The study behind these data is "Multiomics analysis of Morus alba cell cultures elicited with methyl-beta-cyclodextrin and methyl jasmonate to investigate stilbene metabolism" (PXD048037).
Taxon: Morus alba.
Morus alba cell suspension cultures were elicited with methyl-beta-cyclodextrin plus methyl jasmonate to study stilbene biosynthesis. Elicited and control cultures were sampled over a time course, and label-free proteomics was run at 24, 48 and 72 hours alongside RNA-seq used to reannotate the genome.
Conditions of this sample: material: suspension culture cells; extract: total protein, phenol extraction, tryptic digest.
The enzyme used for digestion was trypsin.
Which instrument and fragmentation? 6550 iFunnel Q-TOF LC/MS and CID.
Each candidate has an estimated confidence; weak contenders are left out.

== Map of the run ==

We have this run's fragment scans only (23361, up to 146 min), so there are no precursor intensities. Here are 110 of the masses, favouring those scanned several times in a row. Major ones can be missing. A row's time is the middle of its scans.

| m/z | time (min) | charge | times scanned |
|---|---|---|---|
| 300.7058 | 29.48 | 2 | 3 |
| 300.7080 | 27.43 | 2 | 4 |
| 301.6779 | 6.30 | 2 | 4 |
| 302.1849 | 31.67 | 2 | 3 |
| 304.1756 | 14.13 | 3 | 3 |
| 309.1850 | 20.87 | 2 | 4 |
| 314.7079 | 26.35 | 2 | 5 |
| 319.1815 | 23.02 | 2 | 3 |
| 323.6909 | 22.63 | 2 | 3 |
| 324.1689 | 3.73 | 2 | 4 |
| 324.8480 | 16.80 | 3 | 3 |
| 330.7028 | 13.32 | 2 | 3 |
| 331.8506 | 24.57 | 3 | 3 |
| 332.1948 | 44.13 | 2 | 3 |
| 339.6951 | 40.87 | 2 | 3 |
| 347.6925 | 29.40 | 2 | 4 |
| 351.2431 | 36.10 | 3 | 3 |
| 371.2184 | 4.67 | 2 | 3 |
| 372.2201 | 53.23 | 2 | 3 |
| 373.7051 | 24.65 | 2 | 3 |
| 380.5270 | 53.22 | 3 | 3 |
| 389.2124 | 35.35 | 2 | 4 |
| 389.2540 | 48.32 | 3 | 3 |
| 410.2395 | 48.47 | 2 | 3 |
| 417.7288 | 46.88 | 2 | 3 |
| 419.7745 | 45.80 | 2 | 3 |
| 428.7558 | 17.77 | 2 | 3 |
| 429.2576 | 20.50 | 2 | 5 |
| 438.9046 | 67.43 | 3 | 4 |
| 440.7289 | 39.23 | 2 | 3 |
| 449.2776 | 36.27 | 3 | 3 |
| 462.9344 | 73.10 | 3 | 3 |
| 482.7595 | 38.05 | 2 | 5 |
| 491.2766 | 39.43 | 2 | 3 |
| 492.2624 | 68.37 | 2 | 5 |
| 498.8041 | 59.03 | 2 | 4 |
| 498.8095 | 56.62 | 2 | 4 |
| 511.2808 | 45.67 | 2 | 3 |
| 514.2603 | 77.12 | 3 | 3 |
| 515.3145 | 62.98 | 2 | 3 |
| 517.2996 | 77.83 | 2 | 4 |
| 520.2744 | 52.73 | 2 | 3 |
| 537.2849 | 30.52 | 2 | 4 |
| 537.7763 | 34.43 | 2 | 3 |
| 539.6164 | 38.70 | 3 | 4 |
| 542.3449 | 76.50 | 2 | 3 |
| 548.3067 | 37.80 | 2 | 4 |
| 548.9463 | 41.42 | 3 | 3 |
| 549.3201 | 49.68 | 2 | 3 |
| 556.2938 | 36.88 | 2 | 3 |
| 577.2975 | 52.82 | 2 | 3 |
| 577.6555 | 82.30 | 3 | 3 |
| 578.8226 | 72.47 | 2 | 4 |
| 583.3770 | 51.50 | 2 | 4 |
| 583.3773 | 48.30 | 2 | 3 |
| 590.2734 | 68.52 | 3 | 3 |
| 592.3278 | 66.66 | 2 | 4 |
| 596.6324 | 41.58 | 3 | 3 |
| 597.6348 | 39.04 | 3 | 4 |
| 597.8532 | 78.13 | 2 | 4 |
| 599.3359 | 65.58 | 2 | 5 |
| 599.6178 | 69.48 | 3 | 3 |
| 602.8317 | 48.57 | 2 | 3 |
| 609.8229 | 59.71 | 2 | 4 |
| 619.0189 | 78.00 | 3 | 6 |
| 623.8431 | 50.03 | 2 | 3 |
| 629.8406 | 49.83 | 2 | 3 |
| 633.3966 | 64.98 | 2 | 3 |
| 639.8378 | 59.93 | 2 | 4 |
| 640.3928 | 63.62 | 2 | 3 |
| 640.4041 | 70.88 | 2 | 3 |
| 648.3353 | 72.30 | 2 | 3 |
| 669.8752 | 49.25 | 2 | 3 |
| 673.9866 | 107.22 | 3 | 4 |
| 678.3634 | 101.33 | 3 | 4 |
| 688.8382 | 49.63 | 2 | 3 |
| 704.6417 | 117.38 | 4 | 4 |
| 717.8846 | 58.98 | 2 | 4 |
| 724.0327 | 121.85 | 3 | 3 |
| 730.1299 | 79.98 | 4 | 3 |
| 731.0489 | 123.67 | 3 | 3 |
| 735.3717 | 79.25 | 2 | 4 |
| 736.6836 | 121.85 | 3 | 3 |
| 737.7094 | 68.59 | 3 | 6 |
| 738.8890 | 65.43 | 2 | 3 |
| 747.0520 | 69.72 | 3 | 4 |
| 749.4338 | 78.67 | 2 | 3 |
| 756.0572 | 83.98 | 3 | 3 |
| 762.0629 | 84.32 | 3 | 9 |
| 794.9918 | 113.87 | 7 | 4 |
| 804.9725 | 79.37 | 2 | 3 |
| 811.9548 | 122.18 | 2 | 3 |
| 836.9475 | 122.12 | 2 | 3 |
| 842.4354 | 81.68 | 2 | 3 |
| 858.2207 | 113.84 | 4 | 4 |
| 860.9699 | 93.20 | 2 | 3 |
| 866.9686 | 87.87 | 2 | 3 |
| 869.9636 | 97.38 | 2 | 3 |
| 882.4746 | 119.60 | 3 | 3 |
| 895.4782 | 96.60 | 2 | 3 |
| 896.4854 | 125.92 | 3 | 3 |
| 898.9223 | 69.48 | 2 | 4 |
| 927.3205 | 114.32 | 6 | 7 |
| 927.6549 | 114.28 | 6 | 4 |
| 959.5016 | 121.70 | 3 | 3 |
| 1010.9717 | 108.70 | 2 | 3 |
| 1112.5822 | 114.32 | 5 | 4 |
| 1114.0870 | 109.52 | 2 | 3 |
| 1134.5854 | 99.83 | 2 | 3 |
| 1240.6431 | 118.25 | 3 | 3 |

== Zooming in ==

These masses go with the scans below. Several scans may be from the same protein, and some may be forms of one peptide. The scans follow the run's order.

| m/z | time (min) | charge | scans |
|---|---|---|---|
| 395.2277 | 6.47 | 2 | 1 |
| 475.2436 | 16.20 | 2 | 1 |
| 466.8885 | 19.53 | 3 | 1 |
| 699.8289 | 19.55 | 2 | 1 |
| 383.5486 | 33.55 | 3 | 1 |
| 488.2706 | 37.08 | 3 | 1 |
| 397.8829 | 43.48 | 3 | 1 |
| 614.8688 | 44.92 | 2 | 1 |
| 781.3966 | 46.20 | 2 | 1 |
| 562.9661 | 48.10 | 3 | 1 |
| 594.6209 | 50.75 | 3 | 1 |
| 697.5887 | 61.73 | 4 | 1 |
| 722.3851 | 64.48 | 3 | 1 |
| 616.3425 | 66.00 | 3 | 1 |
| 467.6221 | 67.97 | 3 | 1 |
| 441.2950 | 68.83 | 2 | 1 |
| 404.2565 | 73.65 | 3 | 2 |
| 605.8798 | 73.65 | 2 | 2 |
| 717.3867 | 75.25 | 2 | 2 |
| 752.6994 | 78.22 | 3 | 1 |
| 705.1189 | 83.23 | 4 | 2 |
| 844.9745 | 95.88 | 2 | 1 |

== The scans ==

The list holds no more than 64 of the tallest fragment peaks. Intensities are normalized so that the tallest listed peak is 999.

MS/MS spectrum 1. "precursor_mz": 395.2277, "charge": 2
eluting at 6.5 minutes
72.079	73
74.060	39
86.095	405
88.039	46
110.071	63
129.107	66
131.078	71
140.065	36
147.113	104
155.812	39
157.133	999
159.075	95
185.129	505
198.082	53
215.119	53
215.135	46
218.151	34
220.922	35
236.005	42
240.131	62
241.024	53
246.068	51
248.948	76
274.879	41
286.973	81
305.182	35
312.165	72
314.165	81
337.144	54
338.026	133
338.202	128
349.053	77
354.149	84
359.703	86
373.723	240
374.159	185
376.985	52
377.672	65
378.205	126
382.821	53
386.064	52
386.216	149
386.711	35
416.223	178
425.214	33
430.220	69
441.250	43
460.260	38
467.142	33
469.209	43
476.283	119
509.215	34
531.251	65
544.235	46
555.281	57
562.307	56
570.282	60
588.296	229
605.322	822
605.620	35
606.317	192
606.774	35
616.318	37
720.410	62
Top hit: AIEK(carb)SAK
Assignment confidence: 0.90
From: Mitochondrial outer membrane protein porin of 34 kDa (L484_001516, W9QZM5, Morus notabilis)
Peak assignments: 147.113 y1, 218.151 y2, 305.182 y3, 476.283 y4, 605.322 y5, 359.703 y6 2+, 185.129 b2, 314.165 b3, 588.296 y5-NH3, 555.281 b5-NH3, 157.133 a2, 386.216 p-H2O 2+, 386.711 p-NH3 2+, 159.075 int. SA, 86.095 imm. L/I

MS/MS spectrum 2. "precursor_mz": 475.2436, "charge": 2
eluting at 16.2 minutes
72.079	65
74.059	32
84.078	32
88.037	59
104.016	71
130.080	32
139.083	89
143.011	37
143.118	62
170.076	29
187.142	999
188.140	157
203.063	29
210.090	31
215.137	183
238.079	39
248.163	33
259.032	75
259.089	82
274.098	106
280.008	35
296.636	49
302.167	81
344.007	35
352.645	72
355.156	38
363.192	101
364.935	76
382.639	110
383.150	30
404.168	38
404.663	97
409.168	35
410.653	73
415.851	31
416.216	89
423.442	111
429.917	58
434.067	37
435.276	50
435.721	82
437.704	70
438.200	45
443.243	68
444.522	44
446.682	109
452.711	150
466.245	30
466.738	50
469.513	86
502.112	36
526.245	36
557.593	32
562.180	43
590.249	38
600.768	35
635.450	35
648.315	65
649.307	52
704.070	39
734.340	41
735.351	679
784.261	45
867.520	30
Top hit: TLSGEVDTK
Assignment confidence: 0.75
From: Mitochondrial outer membrane protein porin of 34 kDa (L484_001516, W9QZM5, Morus notabilis), if the peptide is right
Peak assignments: 248.163 y2, 363.192 y3, 648.315 y6, 735.351 y7, 215.137 b2, 302.167 b3, 416.216 y8-NH3 2+, 74.059 a1, 187.142 a2, 466.245 p-H2O 2+, 466.738 p-NH3 2+, 72.079 imm. V, 88.037 imm. D

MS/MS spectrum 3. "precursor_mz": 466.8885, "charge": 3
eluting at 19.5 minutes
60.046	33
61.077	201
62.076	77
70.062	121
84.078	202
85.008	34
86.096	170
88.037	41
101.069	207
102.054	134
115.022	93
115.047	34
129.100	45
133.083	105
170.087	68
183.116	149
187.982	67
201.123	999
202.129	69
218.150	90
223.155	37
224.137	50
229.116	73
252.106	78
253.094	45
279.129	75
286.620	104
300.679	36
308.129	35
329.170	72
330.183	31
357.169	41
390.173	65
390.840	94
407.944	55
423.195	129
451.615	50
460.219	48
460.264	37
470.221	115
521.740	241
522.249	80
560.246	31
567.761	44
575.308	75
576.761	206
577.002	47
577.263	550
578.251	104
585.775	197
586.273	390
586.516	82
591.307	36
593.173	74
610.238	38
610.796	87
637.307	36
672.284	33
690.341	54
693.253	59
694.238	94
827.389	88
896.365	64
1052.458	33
Top hit: DIQSQHDDLEAK
Assignment confidence: 0.99
From: DNA repair protein recA-3-like protein (L484_027294, W9QJR4, Morus notabilis)
Peak assignments: 218.150 y2, 575.308 y5, 690.341 y6, 827.389 y7, 521.740 y9 2+, 585.775 y10 2+, 229.116 b2, 1052.458 b9, 576.761 y10-H2O 2+, 577.263 y10-NH3 2+, 201.123 a2, 86.096 imm. L/I, 101.069 imm. Q, 102.054 imm. E

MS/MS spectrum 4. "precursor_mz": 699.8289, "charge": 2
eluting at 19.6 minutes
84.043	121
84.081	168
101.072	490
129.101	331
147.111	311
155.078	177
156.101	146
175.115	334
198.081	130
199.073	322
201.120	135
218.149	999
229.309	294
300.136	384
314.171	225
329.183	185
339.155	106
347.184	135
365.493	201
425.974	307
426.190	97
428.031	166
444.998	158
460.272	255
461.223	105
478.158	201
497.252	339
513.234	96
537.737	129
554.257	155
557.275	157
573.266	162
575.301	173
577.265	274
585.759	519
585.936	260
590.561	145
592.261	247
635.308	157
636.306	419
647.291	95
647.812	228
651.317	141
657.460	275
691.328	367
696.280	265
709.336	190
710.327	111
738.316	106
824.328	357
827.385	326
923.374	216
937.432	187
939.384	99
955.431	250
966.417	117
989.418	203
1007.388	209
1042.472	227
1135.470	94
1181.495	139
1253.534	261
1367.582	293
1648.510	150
Same neutral mass as scan 3, at another charge and at about the same time. The peaks in common include scan 3's y2, y5 and y7.
Top hit: DIQSQHDDLEAK
Assignment confidence: 0.99
From: DNA repair protein recA-3-like protein (L484_027294, W9QJR4, Morus notabilis)
Peak assignments: 147.111 y1, 218.149 y2, 347.184 y3, 460.272 y4, 575.301 y5, 827.385 y7, 955.431 y8, 1042.472 y9, 585.759 y10 2+, 709.336 b6, 939.384 b8, 1181.495 b10, 129.101 y1-H2O, 937.432 y8-H2O, 513.234 y9-NH3 2+, 577.265 y10-NH3 2+, 426.190 b4-H2O, 554.257 b5-H2O, 201.120 a2, 329.183 a3, 314.171 int. LEA, 84.043 imm. E-H2O, 84.081 imm. K-NH3

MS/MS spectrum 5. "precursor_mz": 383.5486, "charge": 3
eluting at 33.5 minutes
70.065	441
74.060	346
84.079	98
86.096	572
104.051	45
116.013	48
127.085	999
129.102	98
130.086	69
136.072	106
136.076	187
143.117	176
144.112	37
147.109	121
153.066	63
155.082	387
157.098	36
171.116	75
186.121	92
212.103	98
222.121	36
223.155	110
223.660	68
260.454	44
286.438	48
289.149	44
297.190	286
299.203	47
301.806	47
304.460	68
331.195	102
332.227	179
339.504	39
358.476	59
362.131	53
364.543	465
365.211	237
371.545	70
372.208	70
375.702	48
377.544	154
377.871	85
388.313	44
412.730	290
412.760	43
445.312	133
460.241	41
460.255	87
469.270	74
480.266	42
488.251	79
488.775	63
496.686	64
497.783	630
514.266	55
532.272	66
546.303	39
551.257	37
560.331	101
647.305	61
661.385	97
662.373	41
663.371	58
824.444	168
Top hit: GPGLYTDIGKK
Assignment confidence: 0.99
From: Mitochondrial outer membrane protein porin of 34 kDa (L484_001516, W9QZM5, Morus notabilis)
Peak assignments: 74.060 y1 2+, 332.227 y3, 445.312 y4, 560.331 y5, 661.385 y6, 331.195 y6 2+, 824.444 y7, 412.730 y7 2+, 469.270 y8 2+, 497.783 y9 2+, 546.303 y10 2+, 364.543 y10 3+, 155.082 b2, 212.103 b3, 488.251 b5, 129.102 y1-H2O, 130.086 y1-NH3, 488.775 y9-H2O 2+, 127.085 a2, 460.255 a5, 377.544 p-H2O 3+, 377.871 p-NH3 3+, 532.272 int. PGLYT, 647.305 int. PGLYTD, 70.065 imm. P, 86.096 imm. L/I, 136.076 imm. Y

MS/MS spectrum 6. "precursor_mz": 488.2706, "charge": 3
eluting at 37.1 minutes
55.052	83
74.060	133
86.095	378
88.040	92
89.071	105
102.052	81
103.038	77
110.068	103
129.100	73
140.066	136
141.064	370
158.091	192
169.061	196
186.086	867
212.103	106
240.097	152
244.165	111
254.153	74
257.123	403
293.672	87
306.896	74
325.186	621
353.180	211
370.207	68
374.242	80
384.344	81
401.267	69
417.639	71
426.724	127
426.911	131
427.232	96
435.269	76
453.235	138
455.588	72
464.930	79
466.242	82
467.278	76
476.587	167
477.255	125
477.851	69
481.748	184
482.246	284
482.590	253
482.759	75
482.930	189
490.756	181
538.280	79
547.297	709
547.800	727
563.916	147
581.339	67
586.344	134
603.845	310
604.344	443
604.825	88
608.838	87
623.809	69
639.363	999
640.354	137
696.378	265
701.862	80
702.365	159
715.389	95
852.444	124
Top hit: ANALIQHEWRPK
Assignment confidence: 0.99
From: Mitochondrial outer membrane protein porin of 34 kDa (L484_001516, W9QZM5, Morus notabilis)
Peak assignments: 74.060 y1 2+, 244.165 y2, 586.344 y4, 293.672 y4 2+, 715.389 y5, 852.444 y6, 426.724 y6 2+, 490.756 y7 2+, 547.297 y8 2+, 603.845 y9 2+, 639.363 y10 2+, 696.378 y11 2+, 186.086 b2, 257.123 b3, 370.207 b4, 481.748 y7-H2O 2+, 482.246 y7-NH3 2+, 169.061 b2-NH3, 240.097 b3-NH3, 353.180 b4-NH3, 158.091 a2, 482.590 p-NH3 3+, 86.095 imm. L/I, 547.800 y8 2+ 13C, 604.344 y9 2+ 13C

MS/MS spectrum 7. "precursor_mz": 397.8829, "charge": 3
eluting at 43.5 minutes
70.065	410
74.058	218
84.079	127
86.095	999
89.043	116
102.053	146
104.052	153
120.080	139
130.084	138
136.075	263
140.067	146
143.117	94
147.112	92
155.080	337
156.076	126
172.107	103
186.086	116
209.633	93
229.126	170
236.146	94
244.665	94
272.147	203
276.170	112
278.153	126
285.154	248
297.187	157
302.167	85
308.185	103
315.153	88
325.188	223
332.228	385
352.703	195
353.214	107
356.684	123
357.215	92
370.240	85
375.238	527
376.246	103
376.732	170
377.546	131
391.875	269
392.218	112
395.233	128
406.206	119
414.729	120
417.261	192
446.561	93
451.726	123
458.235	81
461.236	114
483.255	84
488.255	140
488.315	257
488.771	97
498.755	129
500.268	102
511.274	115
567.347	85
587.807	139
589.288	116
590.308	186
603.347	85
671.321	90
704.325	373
Against scan 5, this peptide measures about 43.00 Da heavier. Recurring here: that scan's b2 and b5. Shifted by that mass, divided by the ion's charge: that scan's y3 to 375.238, y4 to 488.315, y5 to 603.347, y6 2+ to 352.703.
Top hit: GPGLYTDIGK(carb)K
Assignment confidence: 0.80
Competing matches: GPGLYTDIGKK(carb) (confidence 0.10)
The doubt is over which residue is modified.
From: Mitochondrial outer membrane protein porin of 34 kDa (L484_001516, W9QZM5, Morus notabilis)
Peak assignments (top candidate): 147.112 y1, 375.238 y3, 488.315 y4, 244.665 y4 2+, 603.347 y5, 352.703 y6 2+, 155.080 b2, 325.188 b4, 488.255 b5, 589.288 b6, 704.325 b7, 130.084 y1-NH3, 236.146 y4-NH3 2+, 391.875 p-H2O 3+, 70.065 imm. P, 86.095 imm. L/I, 136.075 imm. Y

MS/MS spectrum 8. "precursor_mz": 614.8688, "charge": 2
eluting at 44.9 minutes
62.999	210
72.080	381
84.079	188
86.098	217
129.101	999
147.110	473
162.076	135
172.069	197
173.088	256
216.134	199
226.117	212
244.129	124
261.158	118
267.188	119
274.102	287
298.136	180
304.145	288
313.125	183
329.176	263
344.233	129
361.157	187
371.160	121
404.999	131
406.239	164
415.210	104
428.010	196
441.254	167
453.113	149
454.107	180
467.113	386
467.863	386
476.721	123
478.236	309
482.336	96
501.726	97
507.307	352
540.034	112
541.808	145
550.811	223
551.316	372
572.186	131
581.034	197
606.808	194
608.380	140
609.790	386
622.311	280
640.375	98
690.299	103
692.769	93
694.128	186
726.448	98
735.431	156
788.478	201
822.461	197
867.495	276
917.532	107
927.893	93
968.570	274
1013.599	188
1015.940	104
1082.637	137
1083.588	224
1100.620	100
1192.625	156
Top hit: KSPQLSLTLNK
Assignment confidence: 0.98
From: Protein EXORDIUM (L484_012731, W9R7W8, Morus notabilis)
Peak assignments: 147.110 y1, 261.158 y2, 788.478 y7, 1013.599 y9, 507.307 y9 2+, 1100.620 y10, 550.811 y10 2+, 216.134 b2, 441.254 b4, 968.570 b9, 1082.637 b10, 541.808 b10 2+, 129.101 y1-H2O, 244.129 y2-NH3, 1083.588 y10-NH3, 86.098 imm. L/I

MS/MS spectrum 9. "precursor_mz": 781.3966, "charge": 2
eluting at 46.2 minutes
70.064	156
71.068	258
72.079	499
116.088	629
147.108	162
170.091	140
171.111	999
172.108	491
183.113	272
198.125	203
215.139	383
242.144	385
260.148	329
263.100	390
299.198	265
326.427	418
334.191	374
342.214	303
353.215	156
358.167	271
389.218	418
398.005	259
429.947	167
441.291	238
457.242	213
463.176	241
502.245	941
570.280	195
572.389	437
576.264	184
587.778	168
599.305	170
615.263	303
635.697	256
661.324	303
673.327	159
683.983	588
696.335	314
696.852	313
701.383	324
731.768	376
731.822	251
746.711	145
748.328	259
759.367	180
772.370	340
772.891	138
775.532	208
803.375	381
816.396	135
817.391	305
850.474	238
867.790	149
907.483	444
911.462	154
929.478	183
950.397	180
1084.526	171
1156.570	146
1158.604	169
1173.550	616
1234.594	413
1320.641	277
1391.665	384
Top hit: AVAFDEIDKAPEEK
Assignment confidence: 0.99
From: Elongation factor Tu (L484_025018, W9QVI5, Morus notabilis)
Peak assignments: 502.245 y4, 701.383 y6, 816.396 y7, 929.478 y8, 1173.550 y10, 1320.641 y11, 1391.665 y12, 696.335 y12 2+, 171.111 b2, 242.144 b3, 389.218 b4, 911.462 y8-H2O, 615.263 b6-H2O, 570.280 b11-H2O 2+, 772.370 p-H2O 2+, 772.891 p-NH3 2+, 463.176 int. AFDE, 70.064 imm. P, 72.079 imm. V

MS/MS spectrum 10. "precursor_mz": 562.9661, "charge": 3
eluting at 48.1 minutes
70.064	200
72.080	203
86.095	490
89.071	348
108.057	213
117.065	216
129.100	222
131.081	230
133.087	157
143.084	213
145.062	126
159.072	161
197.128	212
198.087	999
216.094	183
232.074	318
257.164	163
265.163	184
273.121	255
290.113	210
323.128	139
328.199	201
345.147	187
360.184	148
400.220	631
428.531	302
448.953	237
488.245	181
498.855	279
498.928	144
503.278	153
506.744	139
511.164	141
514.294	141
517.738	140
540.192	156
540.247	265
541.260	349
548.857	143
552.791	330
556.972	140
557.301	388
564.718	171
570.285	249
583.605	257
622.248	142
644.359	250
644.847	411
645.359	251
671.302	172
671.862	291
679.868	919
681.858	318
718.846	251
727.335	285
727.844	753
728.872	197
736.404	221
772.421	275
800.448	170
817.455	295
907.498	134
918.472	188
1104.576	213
Top hit: GSALAALQGTNEEIGKK
Assignment confidence: 0.90
From: Elongation factor Tu (L484_025018, W9QVI5, Morus notabilis)
Peak assignments: 817.455 y7, 918.472 y8, 644.359 y12 2+, 679.868 y13 2+, 736.404 y14 2+, 145.062 b2, 400.220 b5, 198.087 b3-H2O, 117.065 a2, 556.972 p-H2O 3+, 557.301 p-NH3 3+, 273.121 int. GTN, 86.095 imm. L/I

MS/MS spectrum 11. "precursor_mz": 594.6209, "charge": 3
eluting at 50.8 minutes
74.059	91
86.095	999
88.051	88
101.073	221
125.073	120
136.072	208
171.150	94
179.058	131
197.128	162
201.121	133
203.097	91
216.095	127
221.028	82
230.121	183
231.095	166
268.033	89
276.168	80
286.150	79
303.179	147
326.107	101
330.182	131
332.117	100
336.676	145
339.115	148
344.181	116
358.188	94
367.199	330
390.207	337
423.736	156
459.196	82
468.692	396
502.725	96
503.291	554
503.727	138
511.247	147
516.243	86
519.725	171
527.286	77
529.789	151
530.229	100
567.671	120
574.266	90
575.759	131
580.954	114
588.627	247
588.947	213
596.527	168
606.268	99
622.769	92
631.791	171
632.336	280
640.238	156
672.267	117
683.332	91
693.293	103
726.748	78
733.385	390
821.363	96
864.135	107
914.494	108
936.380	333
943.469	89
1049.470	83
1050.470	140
Top hit: not identified

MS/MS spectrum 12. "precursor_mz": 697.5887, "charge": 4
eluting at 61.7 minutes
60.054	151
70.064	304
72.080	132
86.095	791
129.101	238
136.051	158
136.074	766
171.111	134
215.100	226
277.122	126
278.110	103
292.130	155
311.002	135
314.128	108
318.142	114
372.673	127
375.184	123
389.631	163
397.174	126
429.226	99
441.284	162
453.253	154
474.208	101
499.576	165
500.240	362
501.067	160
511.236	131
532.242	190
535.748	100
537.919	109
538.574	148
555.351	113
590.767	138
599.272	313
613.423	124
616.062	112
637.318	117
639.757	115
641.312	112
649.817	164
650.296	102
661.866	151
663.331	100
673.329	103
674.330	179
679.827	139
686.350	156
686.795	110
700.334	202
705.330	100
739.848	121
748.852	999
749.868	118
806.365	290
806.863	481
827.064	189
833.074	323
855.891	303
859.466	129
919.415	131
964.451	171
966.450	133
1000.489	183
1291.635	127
Top hit: GAYPGYAGNLLVDPTTGASYNAHGAHGR
Assignment confidence: 0.90
From: Protein EXORDIUM (L484_012731, W9R7W8, Morus notabilis)
Peak assignments: 599.272 y12 2+, 700.334 y14 2+, 748.852 y15 2+, 499.576 y15 3+, 806.365 y16 2+, 537.919 y16 3+, 855.891 y17 2+, 292.130 b3, 964.451 b10, 1291.635 b13, 590.767 y12-NH3 2+, 739.848 y15-H2O 2+, 318.142 int. YPG, 70.064 imm. P, 72.080 imm. V, 86.095 imm. L/I, 136.074 imm. Y, 806.863 y16 2+ 13C

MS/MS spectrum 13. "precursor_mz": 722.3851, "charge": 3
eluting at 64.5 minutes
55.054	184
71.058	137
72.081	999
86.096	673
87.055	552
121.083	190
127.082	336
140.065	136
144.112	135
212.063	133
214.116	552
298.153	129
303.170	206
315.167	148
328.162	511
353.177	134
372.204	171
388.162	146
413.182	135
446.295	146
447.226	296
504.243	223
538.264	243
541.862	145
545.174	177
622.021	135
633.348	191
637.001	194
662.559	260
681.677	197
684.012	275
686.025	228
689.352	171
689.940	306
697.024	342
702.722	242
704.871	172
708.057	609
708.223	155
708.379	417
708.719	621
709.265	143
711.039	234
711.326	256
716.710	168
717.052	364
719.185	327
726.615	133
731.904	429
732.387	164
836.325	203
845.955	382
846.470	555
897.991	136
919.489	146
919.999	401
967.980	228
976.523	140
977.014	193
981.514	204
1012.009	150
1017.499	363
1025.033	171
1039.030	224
Top hit: no peptide assigned

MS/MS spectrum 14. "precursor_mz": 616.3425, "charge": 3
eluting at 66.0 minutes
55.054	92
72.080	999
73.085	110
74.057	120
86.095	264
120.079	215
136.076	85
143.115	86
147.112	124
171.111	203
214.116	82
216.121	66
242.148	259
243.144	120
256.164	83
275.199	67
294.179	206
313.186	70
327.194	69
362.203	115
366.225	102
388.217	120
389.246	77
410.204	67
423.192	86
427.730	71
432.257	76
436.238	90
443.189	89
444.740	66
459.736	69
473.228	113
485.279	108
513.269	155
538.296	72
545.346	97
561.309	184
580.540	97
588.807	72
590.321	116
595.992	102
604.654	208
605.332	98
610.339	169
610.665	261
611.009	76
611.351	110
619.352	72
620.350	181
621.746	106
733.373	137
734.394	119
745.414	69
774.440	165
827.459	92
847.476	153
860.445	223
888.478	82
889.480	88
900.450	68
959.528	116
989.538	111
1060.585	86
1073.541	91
Top hit: KGDLFLADVNTQLK(carb)NK
Assignment confidence: 0.90
From: Mitochondrial outer membrane protein porin of 34 kDa (L484_001516, W9QZM5, Morus notabilis)
Peak assignments: 147.112 y1, 432.257 y3, 545.346 y4, 774.440 y6, 888.478 y7, 444.740 y7 2+, 561.309 b5, 745.414 b7, 860.445 b8, 959.528 b9, 243.144 y2-H2O, 436.238 y7-NH3 2+, 485.279 y8-H2O 2+, 610.339 p-H2O 3+, 610.665 p-NH3 3+, 72.080 imm. V, 86.095 imm. L/I, 120.079 imm. F, 889.480 y7 13C

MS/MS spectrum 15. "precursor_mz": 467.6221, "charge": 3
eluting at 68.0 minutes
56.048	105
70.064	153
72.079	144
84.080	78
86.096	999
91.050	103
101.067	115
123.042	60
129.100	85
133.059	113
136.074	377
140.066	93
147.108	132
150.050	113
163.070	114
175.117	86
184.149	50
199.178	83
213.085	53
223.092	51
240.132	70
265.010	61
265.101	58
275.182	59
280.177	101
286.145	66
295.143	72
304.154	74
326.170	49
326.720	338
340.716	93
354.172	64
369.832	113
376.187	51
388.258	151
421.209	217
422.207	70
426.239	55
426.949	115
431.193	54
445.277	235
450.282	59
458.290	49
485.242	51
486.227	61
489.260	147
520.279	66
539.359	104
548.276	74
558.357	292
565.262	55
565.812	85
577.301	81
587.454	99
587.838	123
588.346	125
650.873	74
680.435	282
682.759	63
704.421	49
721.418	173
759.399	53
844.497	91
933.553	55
Top hit: LLKDPLYLGLQK
Assignment confidence: 0.90
From: Malic enzyme (L484_023897, W9RFX4, Morus notabilis)
Peak assignments: 388.258 y3, 445.277 y4, 558.357 y5, 721.418 y6, 587.838 y10 2+, 680.435 b6, 340.716 b6 2+, 129.100 y1-H2O, 199.178 a2, 326.170 int. DPL, 70.064 imm. P, 84.080 imm. K-NH3, 86.096 imm. L/I, 136.074 imm. Y

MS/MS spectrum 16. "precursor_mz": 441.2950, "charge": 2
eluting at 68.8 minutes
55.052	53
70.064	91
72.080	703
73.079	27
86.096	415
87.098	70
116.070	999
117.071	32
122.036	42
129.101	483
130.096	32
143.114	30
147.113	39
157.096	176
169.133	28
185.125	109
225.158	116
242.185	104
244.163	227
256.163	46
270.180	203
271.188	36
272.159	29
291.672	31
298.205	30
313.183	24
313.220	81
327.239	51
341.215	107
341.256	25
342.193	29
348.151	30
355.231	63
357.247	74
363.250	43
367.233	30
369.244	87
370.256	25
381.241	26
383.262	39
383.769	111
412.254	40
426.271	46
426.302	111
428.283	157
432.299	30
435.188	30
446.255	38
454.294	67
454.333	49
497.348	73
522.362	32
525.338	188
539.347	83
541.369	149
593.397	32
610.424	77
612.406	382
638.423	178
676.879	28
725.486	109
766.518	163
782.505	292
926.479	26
Top hit: VGLALALKP
Assignment confidence: 0.99
From: Mitochondrial outer membrane protein porin of 34 kDa (L484_001516, W9QZM5, Morus notabilis)
Peak assignments: 116.070 y1, 244.163 y2, 357.247 y3, 428.283 y4, 541.369 y5, 271.188 y5 2+, 612.406 y6, 725.486 y7, 363.250 y7 2+, 782.505 y8, 157.096 b2, 270.180 b3, 341.215 b4, 454.294 b5, 525.338 b6, 638.423 b7, 766.518 b8, 383.769 b8 2+, 129.101 a2, 242.185 a3, 313.220 a4, 426.302 a5, 610.424 a7, 185.125 int. LA, 256.163 int. ALA, 355.231 int. GLAL, 70.064 imm. P, 72.080 imm. V, 86.096 imm. L/I, 117.071 y1 13C

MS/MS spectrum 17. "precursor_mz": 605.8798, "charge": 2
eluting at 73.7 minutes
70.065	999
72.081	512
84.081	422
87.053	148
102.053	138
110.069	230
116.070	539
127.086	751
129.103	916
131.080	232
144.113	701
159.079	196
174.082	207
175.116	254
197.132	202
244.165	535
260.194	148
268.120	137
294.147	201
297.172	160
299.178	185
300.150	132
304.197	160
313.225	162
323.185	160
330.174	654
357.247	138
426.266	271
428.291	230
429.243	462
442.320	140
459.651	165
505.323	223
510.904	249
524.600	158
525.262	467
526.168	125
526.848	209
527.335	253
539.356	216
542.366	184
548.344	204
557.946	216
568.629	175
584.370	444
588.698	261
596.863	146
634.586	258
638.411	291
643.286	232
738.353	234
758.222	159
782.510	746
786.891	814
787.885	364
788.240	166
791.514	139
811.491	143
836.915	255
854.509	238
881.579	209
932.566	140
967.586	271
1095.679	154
Relative to scan 16, the neutral mass is about 329.17 Da heavier. Shared peaks include scan 16's y1, y2, y3, y4 and y8. Shifted by that mass, divided by the ion's charge: scan 16's b6 to 854.509 (b9 here), b7 to 967.586 (b10 here), b8 to 1095.679 (b11 here), b8 2+ to 548.344 (b11 2+ here).
Top hit: SAK(carb)VGLALALKP
Assignment confidence: 0.75
Competing matches: (carb)-SAKVGLALALKP (confidence 0.15)
The doubt is over which residue is modified.
From: Mitochondrial outer membrane protein porin of 34 kDa (L484_001516, W9QZM5, Morus notabilis)
Peak assignments (top candidate): 116.070 y1, 244.165 y2, 357.247 y3, 428.291 y4, 782.510 y8, 881.579 y9, 526.848 y10 2+, 159.079 b2, 330.174 b3, 429.243 b4, 854.509 b9, 967.586 b10, 1095.679 b11, 548.344 b11 2+, 131.080 a2, 596.863 p-H2O 2+, 313.225 int. ALK, 70.065 imm. P, 72.081 imm. V, 84.081 imm. K-NH3

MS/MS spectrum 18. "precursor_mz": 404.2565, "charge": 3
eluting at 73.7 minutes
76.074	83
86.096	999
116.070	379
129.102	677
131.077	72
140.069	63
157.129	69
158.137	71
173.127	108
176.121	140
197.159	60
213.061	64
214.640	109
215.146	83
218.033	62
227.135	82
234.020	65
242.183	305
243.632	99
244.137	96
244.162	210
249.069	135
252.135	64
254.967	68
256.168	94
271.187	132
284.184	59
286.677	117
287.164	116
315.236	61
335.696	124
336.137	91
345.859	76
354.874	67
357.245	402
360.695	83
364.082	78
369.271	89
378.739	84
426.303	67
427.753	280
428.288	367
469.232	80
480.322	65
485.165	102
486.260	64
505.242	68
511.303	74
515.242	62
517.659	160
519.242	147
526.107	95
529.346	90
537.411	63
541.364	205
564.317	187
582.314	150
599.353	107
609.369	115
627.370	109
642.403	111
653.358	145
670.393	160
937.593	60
Top hit: SAK(carb)VGLALALKP
Assignment confidence: 0.45
Competing matches: (carb)-SAKVGLALALKP (confidence 0.20)
The doubt is over which residue is modified.
From: Mitochondrial outer membrane protein porin of 34 kDa (L484_001516, W9QZM5, Morus notabilis), if the peptide is right
Peak assignments (top candidate): 116.070 y1, 244.162 y2, 357.245 y3, 428.288 y4, 541.364 y5, 271.187 y5 2+, 486.260 b5, 243.632 b5 2+, 599.353 b6, 670.393 b7, 335.696 b7 2+, 427.753 b9 2+, 227.135 y2-NH3, 469.232 b5-NH3, 582.314 b6-NH3, 653.358 b7-NH3, 242.183 int. LK, 426.303 int. LALK, 86.096 imm. L/I

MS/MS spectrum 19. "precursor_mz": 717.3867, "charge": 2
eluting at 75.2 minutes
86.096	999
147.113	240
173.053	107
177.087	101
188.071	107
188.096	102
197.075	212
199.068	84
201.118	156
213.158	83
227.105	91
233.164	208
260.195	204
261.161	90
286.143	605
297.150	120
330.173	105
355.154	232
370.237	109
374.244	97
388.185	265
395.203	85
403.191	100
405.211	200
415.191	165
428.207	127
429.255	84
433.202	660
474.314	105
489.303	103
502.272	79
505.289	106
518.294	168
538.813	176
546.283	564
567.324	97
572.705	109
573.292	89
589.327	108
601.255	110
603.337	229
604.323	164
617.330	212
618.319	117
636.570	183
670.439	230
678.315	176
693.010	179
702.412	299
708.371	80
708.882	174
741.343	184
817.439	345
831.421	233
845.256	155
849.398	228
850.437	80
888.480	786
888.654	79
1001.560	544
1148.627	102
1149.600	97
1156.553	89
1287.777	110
Top hit: GDLFLADVNTQLK
Assignment confidence: 0.99
From: Mitochondrial outer membrane protein porin of 34 kDa (L484_001516, W9QZM5, Morus notabilis)
Peak assignments: 147.113 y1, 260.195 y2, 489.303 y4, 603.337 y5, 702.412 y6, 817.439 y7, 888.480 y8, 1001.560 y9, 1148.627 y10, 173.053 b2, 286.143 b3, 433.202 b4, 546.283 b5, 617.330 b6, 831.421 b8, 415.191 b4-H2O, 1156.553 b11-H2O, 405.211 a4, 518.294 a5, 708.371 p-H2O 2+, 708.882 p-NH3 2+, 233.164 int. LF-CO, 261.161 int. LF, 374.244 int. LFL, 86.096 imm. L/I

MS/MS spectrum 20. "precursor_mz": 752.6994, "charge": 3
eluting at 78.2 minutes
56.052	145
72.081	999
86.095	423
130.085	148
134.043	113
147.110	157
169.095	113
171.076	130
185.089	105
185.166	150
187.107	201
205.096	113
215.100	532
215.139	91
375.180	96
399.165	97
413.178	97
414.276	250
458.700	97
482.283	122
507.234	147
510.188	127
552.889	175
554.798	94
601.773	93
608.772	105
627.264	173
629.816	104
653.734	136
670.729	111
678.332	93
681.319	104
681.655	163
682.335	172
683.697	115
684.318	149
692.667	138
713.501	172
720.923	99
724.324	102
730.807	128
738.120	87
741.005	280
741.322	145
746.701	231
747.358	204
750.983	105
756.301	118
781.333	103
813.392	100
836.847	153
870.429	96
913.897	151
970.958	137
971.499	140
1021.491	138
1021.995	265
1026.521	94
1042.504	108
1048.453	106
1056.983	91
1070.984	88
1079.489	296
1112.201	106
Top hit: not identified

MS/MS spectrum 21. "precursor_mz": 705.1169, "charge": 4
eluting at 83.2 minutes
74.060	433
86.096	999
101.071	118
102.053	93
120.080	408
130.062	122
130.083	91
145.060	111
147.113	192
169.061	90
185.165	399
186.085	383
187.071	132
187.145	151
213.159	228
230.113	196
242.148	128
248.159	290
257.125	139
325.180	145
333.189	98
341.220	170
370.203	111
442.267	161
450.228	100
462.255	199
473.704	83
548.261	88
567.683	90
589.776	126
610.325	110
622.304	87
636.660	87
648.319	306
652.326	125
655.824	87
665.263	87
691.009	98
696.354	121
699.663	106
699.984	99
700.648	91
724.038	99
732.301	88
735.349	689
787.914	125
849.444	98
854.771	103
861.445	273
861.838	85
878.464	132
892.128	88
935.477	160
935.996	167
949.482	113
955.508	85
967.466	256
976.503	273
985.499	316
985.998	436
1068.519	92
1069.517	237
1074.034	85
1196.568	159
Relative to scan 6, the neutral mass is about 1354.65 Da heavier. Shared peaks include that scan's b2, b3, b4 and y1 2+.
Top hit: ANALIQHEWRPK(carb)SFFTLSGEVDTK
Assignment confidence: 0.80
From: Mitochondrial outer membrane protein porin of 34 kDa (L484_001516, W9QZM5, Morus notabilis), if the peptide is right
Peak assignments: 147.113 y1, 74.060 y1 2+, 248.159 y2, 462.255 y4, 648.319 y6, 735.349 y7, 949.482 y9, 622.304 y11 2+, 186.085 b2, 257.125 b3, 370.203 b4, 610.325 b10 2+, 787.914 b13 2+, 861.445 b14 2+, 985.499 b16 2+, 724.038 b18 3+, 169.061 b2-NH3, 976.503 b16-H2O 2+, 145.060 int. SG, 187.071 int. GE, 242.148 int. IQ, 86.096 imm. L/I, 101.071 imm. Q, 102.053 imm. E, 120.080 imm. F, 985.998 b16 2+ 13C

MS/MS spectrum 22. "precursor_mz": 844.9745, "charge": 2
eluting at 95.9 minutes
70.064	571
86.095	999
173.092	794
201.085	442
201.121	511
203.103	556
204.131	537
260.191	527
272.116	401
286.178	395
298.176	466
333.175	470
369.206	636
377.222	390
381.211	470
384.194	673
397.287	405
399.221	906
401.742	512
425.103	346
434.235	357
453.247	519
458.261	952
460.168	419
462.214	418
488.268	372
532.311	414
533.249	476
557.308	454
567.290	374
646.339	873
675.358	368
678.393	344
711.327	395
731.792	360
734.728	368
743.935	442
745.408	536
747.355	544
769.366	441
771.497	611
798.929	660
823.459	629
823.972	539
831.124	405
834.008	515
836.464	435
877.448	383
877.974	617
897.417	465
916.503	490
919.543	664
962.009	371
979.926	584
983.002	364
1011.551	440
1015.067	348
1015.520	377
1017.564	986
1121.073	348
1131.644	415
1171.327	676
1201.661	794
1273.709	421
Top hit: TTLTAAITK(carb)VLAEEGK
Assignment confidence: 0.90
From: Elongation factor Tu (L484_025018, W9QVI5, Morus notabilis)
Peak assignments: 204.131 y2, 333.175 y3, 462.214 y4, 533.249 y5, 646.339 y6, 745.408 y7, 916.503 y8, 1017.564 y9, 1201.661 y11, 743.935 y14 2+, 203.103 b2, 488.268 b5, 557.308 y10-NH3 2+, 678.393 y13-H2O 2+, 298.176 b3-H2O, 399.221 b4-H2O, 836.464 p-NH3 2+, 86.095 imm. L/I

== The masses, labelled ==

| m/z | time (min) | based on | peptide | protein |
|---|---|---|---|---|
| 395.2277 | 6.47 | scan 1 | AIEK(carb)SAK | Mitochondrial outer membrane protein porin of 34 kDa (W9QZM5) |
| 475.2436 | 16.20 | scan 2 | TLSGEVDTK (uncertain) | Mitochondrial outer membrane protein porin of 34 kDa (W9QZM5), if the peptide is right |
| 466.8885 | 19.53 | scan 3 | DIQSQHDDLEAK | DNA repair protein recA-3-like protein (W9QJR4) |
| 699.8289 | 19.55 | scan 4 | DIQSQHDDLEAK | DNA repair protein recA-3-like protein (W9QJR4) |
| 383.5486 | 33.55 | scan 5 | GPGLYTDIGKK | Mitochondrial outer membrane protein porin of 34 kDa (W9QZM5) |
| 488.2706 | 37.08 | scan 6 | ANALIQHEWRPK | Mitochondrial outer membrane protein porin of 34 kDa (W9QZM5) |
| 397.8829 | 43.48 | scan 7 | GPGLYTDIGK(carb)K (site uncertain) | Mitochondrial outer membrane protein porin of 34 kDa (W9QZM5) |
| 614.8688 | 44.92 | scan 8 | KSPQLSLTLNK | Protein EXORDIUM (W9R7W8) |
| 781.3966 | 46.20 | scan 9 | AVAFDEIDKAPEEK | Elongation factor Tu (W9QVI5) |
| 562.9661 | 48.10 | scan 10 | GSALAALQGTNEEIGKK | Elongation factor Tu (W9QVI5) |
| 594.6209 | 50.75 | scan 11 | not assigned | - |
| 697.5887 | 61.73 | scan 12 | GAYPGYAGNLLVDPTTGASYNAHGAHGR | Protein EXORDIUM (W9R7W8) |
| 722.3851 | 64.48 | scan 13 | not assigned | - |
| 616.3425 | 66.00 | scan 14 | KGDLFLADVNTQLK(carb)NK | Mitochondrial outer membrane protein porin of 34 kDa (W9QZM5) |
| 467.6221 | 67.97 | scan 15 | LLKDPLYLGLQK | Malic enzyme (W9RFX4) |
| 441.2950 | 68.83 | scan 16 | VGLALALKP | Mitochondrial outer membrane protein porin of 34 kDa (W9QZM5) |
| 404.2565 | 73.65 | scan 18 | SAK(carb)VGLALALKP (only a guess) | Mitochondrial outer membrane protein porin of 34 kDa (W9QZM5), if the peptide is right |
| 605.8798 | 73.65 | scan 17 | SAK(carb)VGLALALKP (site uncertain) | Mitochondrial outer membrane protein porin of 34 kDa (W9QZM5) |
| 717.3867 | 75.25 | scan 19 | GDLFLADVNTQLK | Mitochondrial outer membrane protein porin of 34 kDa (W9QZM5) |
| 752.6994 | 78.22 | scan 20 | not assigned | - |
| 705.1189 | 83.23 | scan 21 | ANALIQHEWRPK(carb)SFFTLSGEVDTK (uncertain) | Mitochondrial outer membrane protein porin of 34 kDa (W9QZM5), if the peptide is right |
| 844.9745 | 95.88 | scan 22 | TTLTAAITK(carb)VLAEEGK | Elongation factor Tu (W9QVI5) |

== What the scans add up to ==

- Scans 1, 5, 6, 7, 14, 16, 17 and 19: 7 peptides of Mitochondrial outer membrane protein porin of 34 kDa (L484_001516, W9QZM5, Morus notabilis). These scans cover residues 4-14, 48-63, 237-248 and 261-276 of its 276 residues. Scans 2, 18 and 21 may belong here too.
- Scans 8 and 12: 2 peptides of Protein EXORDIUM (L484_012731, W9R7W8, Morus notabilis). These scans cover residues 103-113 and 270-297 of its 316 residues.
- Scans 9, 10 and 22: 3 peptides of Elongation factor Tu (L484_025018, W9QVI5, Morus notabilis). These scans cover residues 102-117, 120-133 and 249-265 of its 473 residues.